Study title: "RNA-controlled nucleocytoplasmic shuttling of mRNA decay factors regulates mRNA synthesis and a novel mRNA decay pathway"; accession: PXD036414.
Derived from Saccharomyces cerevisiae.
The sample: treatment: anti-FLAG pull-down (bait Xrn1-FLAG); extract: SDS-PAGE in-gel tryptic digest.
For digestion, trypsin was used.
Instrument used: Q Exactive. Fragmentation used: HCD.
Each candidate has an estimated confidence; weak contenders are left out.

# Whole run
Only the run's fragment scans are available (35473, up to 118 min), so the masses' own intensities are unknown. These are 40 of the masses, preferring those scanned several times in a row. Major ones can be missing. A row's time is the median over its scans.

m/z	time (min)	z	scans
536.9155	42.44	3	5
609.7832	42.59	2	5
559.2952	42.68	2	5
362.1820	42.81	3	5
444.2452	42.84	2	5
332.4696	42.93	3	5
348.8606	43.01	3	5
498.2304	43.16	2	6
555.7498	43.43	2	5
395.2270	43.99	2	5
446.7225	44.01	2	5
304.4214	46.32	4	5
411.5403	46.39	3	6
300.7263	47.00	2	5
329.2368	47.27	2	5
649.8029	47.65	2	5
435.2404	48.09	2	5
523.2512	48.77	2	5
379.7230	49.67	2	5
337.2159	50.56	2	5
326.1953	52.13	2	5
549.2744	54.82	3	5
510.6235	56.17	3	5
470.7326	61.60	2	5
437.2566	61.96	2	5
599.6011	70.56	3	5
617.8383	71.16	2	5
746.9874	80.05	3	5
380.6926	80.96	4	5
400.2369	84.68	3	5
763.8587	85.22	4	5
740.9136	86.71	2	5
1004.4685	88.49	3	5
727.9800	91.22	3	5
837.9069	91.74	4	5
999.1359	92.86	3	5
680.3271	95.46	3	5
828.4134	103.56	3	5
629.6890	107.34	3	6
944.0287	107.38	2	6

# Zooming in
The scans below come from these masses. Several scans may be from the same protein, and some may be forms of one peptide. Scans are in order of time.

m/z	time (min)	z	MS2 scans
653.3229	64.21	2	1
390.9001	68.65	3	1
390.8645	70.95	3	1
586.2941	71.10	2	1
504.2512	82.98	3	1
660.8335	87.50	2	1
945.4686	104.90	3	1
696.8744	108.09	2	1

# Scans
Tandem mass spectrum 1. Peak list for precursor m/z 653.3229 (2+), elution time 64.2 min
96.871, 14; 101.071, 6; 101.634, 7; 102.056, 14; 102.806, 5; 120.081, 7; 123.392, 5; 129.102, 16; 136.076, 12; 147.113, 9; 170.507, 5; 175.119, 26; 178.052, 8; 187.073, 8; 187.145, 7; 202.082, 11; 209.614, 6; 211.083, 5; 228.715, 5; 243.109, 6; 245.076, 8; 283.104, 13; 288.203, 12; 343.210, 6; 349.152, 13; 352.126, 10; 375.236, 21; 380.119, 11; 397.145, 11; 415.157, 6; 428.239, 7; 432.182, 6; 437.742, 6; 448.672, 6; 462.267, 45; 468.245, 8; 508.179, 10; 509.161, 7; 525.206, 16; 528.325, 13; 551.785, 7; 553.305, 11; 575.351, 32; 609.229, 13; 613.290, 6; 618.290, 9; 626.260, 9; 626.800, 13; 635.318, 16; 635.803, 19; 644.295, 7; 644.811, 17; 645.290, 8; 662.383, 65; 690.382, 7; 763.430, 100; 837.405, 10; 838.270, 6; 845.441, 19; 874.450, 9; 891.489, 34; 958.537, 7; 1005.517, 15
Fragment matches: 175.119 y1 +R; 288.203 y2 +I; 375.236 y3 +S; 462.267 y4 +S; 575.351 y5 +L; 662.383 y6 +S; 763.430 y7 +T; 891.489 y8 +Q; 187.073 b2 +EG; 415.157 b4 +NN; 283.104 b3-H2O; 397.145 b4-H2O; 525.206 b5-H2O; 102.056 a1; 644.811 precursor-NH3²⁺; 243.109 internal-NQ; 101.071 immonium Q
Interpretation: EGNNQTSLSSIR
ID confidence: secure, 99%

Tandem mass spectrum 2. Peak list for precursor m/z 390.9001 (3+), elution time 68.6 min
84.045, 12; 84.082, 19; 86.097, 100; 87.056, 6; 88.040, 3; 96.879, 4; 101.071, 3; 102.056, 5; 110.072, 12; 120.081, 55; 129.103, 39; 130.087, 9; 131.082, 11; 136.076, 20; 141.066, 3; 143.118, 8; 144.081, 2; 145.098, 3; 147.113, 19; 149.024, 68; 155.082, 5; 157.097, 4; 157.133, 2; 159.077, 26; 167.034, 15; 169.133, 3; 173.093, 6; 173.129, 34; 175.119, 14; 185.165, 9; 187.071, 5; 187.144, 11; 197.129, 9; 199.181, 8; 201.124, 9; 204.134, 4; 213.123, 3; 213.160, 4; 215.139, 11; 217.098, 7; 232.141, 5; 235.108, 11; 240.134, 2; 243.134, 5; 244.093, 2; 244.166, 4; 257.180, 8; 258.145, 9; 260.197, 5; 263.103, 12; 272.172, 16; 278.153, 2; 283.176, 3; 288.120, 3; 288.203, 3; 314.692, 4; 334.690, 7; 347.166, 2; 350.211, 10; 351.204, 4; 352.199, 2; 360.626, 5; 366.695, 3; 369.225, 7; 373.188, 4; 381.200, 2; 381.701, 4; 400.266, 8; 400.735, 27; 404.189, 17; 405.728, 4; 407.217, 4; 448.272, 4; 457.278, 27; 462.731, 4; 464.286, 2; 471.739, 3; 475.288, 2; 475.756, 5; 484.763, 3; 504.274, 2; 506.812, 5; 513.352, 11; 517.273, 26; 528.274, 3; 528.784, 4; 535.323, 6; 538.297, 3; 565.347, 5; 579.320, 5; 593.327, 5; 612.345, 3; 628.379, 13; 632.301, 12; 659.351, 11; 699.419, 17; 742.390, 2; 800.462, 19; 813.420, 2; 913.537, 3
Fragment matches: 175.119 y1 +R; 272.172 y2 +P; 400.266 y3 +K; 513.352 y4 +I; 257.180 y4²⁺; 628.379 y5 +D; 314.692 y5²⁺; 699.419 y6 +A; 350.211 y6²⁺; 800.462 y7 +T; 400.735 y7²⁺; 457.278 y8²⁺ +L; 506.812 y9²⁺ +V; 535.323 y10²⁺ +G; 159.077 b2 +TG; 258.145 b3 +V; 448.272 y8-H2O²⁺; 141.066 b2-H2O; 240.134 b3-H2O; 131.082 a2; 288.120 internal-TAD; 84.082 immonium K-NH3; 86.097 immonium L/I; 88.040 immonium D
Interpretation: TGVLTADIKPR
ID confidence: secure, 99%

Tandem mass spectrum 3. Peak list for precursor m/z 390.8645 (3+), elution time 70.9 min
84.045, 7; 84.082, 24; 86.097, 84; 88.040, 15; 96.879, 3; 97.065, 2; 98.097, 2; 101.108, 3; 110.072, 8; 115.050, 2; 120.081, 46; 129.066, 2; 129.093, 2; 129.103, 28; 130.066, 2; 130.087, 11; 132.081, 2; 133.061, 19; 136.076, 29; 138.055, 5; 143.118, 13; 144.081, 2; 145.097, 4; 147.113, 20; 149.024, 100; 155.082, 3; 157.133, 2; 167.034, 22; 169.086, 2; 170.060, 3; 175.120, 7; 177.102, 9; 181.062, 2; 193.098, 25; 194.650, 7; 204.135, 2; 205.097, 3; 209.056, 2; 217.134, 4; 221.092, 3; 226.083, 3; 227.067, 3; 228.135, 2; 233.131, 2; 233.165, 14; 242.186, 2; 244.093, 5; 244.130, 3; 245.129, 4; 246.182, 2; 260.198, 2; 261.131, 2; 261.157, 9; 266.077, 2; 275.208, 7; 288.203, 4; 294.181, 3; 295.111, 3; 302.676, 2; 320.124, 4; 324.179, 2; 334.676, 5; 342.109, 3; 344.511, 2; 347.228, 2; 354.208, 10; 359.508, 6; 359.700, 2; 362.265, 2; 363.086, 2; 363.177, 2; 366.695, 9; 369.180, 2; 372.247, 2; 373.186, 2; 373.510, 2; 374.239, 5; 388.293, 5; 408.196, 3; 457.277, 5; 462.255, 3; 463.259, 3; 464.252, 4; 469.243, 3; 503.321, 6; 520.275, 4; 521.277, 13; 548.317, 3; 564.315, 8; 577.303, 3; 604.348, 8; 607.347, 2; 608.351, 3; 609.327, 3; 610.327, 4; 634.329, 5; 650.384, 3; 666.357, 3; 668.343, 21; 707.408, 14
Fragment matches: 147.113 y1 +K; 275.208 y2 +K; 388.293 y3 +I; 194.650 y3²⁺; 503.321 y4 +D; 650.384 y5 +F; 707.408 y6 +G; 354.208 y6²⁺; 464.252 y8²⁺ +GY; 244.093 b2 +DQ; 129.103 y1-H2O; 130.087 y1-NH3; 226.083 b2-H2O; 227.067 b2-NH3; 88.040 a1; 320.124 internal-GFD; 84.045 immonium Q-NH3; 84.082 immonium K-NH3; 86.097 immonium L/I; 101.108 immonium K; 120.081 immonium F; 136.076 immonium Y
Interpretation: DQGYGFDIKK
ID confidence: secure, 99%

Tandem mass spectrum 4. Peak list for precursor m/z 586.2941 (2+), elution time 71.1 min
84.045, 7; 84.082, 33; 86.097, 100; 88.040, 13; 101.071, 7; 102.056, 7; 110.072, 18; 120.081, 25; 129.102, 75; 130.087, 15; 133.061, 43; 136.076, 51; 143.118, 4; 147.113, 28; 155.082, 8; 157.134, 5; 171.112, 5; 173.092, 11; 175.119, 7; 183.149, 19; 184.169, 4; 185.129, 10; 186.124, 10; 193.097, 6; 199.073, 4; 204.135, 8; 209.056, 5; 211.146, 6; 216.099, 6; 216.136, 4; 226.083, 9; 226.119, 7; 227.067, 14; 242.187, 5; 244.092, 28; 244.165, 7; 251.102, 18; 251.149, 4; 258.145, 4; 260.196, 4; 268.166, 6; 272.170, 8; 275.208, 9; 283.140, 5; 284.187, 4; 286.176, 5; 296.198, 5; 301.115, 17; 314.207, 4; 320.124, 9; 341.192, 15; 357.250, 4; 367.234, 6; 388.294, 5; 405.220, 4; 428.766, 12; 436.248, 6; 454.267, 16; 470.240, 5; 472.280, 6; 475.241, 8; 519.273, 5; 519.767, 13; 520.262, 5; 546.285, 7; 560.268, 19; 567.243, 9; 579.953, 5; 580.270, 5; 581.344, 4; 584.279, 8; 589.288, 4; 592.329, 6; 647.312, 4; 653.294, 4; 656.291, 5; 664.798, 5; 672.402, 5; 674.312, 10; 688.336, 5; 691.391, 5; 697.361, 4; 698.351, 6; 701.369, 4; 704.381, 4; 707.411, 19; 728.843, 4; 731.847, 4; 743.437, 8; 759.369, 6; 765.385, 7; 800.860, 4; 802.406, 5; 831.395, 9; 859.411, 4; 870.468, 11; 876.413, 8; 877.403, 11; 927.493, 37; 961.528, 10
Fragment matches: 147.113 y1 +K; 275.208 y2 +K; 388.294 y3 +I; 707.411 y6 +GFD; 870.468 y7 +Y; 927.493 y8 +G; 244.092 b2 +DQ; 301.115 b3 +G; 129.102 y1-H2O; 130.087 y1-NH3; 519.273 y9-H2O²⁺; 519.767 y9-NH3²⁺; 226.083 b2-H2O; 227.067 b2-NH3; 88.040 a1; 216.099 a2; 320.124 internal-GFD; 84.045 immonium Q-NH3; 84.082 immonium K-NH3; 86.097 immonium L/I; 101.071 immonium Q; 120.081 immonium F; 136.076 immonium Y
Interpretation: DQGYGFDIKK isolated at M+1
ID confidence: secure, 99%

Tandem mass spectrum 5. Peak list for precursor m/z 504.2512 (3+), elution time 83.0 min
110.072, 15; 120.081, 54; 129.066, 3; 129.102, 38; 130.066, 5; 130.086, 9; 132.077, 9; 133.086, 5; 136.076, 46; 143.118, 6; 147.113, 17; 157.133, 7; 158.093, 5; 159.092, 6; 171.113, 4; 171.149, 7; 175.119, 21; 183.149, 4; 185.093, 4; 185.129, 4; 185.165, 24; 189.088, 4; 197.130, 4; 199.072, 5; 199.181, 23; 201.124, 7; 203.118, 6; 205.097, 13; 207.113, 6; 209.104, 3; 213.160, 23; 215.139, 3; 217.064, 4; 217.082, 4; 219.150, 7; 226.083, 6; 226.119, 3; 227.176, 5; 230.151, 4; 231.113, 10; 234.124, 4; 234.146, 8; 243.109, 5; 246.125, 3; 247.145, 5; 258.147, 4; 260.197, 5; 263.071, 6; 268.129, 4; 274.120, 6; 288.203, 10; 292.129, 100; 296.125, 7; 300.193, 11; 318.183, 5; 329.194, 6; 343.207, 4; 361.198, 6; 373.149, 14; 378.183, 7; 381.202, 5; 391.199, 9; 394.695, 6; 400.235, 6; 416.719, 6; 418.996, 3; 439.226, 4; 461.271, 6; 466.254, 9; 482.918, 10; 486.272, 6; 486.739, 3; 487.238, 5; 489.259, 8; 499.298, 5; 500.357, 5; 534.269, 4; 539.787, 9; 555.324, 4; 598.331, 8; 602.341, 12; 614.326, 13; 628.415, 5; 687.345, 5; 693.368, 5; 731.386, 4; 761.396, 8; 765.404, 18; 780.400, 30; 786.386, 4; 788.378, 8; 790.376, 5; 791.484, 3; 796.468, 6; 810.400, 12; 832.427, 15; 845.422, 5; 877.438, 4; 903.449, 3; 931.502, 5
Fragment matches: 147.113 y1 +K; 234.146 y2 +S; 461.271 y4 +NI; 598.331 y5 +H; 761.396 y6 +Y; 381.202 y6²⁺; 832.427 y7 +A; 416.719 y7²⁺; 931.502 y8 +V; 466.254 y8²⁺; 539.787 y9²⁺ +F; 263.071 b2 +M(ox)D; 129.102 y1-H2O; 130.086 y1-NH3; 199.072 b2-CH4SO; 482.918 precursor-CH4SO³⁺; 318.183 internal-GIF; 110.072 immonium H; 120.081 immonium F; 136.076 immonium Y
Interpretation: M(ox)DGIFVAYHNISK
ID confidence: secure, 99%

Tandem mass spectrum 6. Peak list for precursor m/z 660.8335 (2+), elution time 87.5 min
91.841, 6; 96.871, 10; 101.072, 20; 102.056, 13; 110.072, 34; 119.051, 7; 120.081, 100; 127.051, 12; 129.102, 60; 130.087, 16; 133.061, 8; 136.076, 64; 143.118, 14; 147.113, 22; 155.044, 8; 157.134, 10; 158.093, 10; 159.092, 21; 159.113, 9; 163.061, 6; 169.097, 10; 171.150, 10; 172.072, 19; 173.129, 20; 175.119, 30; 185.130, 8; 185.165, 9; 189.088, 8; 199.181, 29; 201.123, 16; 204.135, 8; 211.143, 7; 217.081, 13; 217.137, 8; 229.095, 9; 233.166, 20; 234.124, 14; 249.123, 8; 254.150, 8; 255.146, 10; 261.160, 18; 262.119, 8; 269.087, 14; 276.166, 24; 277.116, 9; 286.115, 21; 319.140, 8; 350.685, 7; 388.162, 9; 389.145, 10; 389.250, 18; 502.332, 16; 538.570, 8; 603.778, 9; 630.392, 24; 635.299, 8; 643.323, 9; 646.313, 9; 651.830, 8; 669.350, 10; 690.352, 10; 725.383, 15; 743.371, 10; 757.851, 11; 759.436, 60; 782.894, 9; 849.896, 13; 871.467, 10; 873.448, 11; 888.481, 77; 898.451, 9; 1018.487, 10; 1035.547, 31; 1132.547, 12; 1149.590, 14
Fragment matches: 175.119 y1 +R; 276.166 y2 +T; 389.250 y3 +L; 502.332 y4 +L; 630.392 y5 +Q; 759.436 y6 +E; 888.481 y7 +E; 1035.547 y8 +F; 1149.590 y9 +N; 172.072 b2 +GN; 286.115 b3 +N; 158.093 y1-NH3; 155.044 b2-NH3; 269.087 b3-NH3; 651.830 precursor-H2O²⁺; 101.072 immonium Q; 102.056 immonium E; 120.081 immonium F
Interpretation: GNNFEEQLLTR
ID confidence: secure, 99%

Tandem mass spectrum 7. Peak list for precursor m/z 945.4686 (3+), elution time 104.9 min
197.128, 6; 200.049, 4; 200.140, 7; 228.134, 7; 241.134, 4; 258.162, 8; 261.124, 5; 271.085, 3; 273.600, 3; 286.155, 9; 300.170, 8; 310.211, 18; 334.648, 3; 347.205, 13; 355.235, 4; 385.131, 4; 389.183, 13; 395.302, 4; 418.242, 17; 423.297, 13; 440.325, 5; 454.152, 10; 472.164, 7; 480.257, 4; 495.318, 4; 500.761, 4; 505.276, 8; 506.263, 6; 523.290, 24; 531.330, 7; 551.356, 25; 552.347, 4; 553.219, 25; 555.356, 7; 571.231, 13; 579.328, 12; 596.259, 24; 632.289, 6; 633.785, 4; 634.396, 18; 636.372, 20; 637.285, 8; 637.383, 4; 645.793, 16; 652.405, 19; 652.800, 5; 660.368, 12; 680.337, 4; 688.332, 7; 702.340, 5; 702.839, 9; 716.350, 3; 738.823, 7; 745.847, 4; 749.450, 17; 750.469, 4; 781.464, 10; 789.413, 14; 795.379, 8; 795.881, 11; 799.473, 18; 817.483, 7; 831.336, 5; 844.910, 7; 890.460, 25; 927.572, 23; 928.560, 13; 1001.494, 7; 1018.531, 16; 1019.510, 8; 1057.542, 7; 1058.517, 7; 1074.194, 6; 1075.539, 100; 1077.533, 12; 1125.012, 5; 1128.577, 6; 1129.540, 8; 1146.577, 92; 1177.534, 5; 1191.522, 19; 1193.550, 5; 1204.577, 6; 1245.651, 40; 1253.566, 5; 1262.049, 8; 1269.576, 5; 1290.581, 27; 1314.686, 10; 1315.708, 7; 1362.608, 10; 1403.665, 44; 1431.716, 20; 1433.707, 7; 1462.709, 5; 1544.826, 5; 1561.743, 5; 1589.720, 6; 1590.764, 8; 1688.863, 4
Fragment matches: 347.205 y3 +TAR; 418.242 y4 +A; 531.330 y5 +L; 660.368 y6 +E; 789.413 y7 +E; 890.460 y8 +T; 1018.531 y9 +Q; 1075.539 y10 +G; 1146.577 y11 +A; 1245.651 y12 +V; 1431.716 y13 +W; 1544.826 y14 +L; 480.257 b4; 579.328 b5 +V; 1191.522 b10; 596.259 b10²⁺; 1290.581 b11 +V; 645.793 b11²⁺; 1403.665 b12 +L; 702.340 b12²⁺; 795.379 b13²⁺ +W; 844.910 b14²⁺ +V; 1001.494 y9-NH3; 500.761 y9-H2O²⁺; 1057.542 y10-H2O; 1058.517 y10-NH3; 1128.577 y11-H2O; 1129.540 y11-NH3; 197.128 b2-H2O; 637.285 b11-NH3²⁺; 200.140 internal-QV-CO; 228.134 internal-QV; 258.162 internal-WV-CO; 286.155 internal-WV; 300.170 internal-LW; 795.881 b13²⁺+i
Interpretation: LTHQVSSC(cam)YDVLWVAGQTEELATAR
ID confidence: secure, 99%

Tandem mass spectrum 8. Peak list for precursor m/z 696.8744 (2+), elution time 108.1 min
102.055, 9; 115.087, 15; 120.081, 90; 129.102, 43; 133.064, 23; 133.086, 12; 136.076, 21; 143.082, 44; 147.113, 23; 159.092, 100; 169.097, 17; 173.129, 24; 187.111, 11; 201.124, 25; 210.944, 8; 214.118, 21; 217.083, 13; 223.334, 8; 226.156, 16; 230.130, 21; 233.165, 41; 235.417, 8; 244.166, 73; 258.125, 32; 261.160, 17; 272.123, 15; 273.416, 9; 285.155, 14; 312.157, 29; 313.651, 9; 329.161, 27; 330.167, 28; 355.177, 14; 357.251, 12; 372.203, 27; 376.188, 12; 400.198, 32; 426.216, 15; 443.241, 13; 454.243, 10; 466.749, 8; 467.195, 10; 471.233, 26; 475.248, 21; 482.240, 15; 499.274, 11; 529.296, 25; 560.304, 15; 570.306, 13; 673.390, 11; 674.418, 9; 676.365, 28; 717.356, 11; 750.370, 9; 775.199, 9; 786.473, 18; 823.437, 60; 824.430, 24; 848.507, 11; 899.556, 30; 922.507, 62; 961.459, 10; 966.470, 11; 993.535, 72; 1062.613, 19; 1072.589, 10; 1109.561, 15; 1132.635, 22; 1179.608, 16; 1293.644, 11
Fragment matches: 147.113 y1 +K; 244.166 y2 +P; 357.251 y3 +I; 529.296 y5 +GD; 676.365 y6 +F; 823.437 y7 +F; 922.507 y8 +V; 993.535 y9 +A; 1179.608 y10 +W; 143.082 b2 +AA; 214.118 b3 +A; 400.198 b4 +W; 471.233 b5 +A; 570.306 b6 +V; 129.102 y1-H2O; 226.156 y2-H2O; 115.087 a2; 372.203 a4; 443.241 a5; 230.130 internal-AW-CO; 258.125 internal-AW; 329.161 internal-AAW; 467.195 internal-FFGD; 120.081 immonium F; 159.092 immonium W
Interpretation: AAAWAVFFGDIPK
ID confidence: probable, 90%

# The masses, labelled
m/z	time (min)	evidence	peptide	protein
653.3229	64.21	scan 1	EGNNQTSLSSIR	NOT5
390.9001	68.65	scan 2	TGVLTADIKPR	SEA4
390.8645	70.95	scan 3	DQGYGFDIKK	ENP2
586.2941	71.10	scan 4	DQGYGFDIKK isolated at M+1	ENP2
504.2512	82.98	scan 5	M(ox)DGIFVAYHNISK	PET127
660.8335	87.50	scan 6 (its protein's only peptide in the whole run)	GNNFEEQLLTR	TRS130 (rests on one peptide)
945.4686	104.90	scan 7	LTHQVSSC(cam)YDVLWVAGQTEELATAR	YDR341C
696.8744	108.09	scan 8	AAAWAVFFGDIPK	SEA4

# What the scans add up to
- Scans 2 and 8: 2 peptides of SEH-associated protein 4 (SEA4, P38164). These scans cover residues 665-677 and 865-875 of its 1038 residues.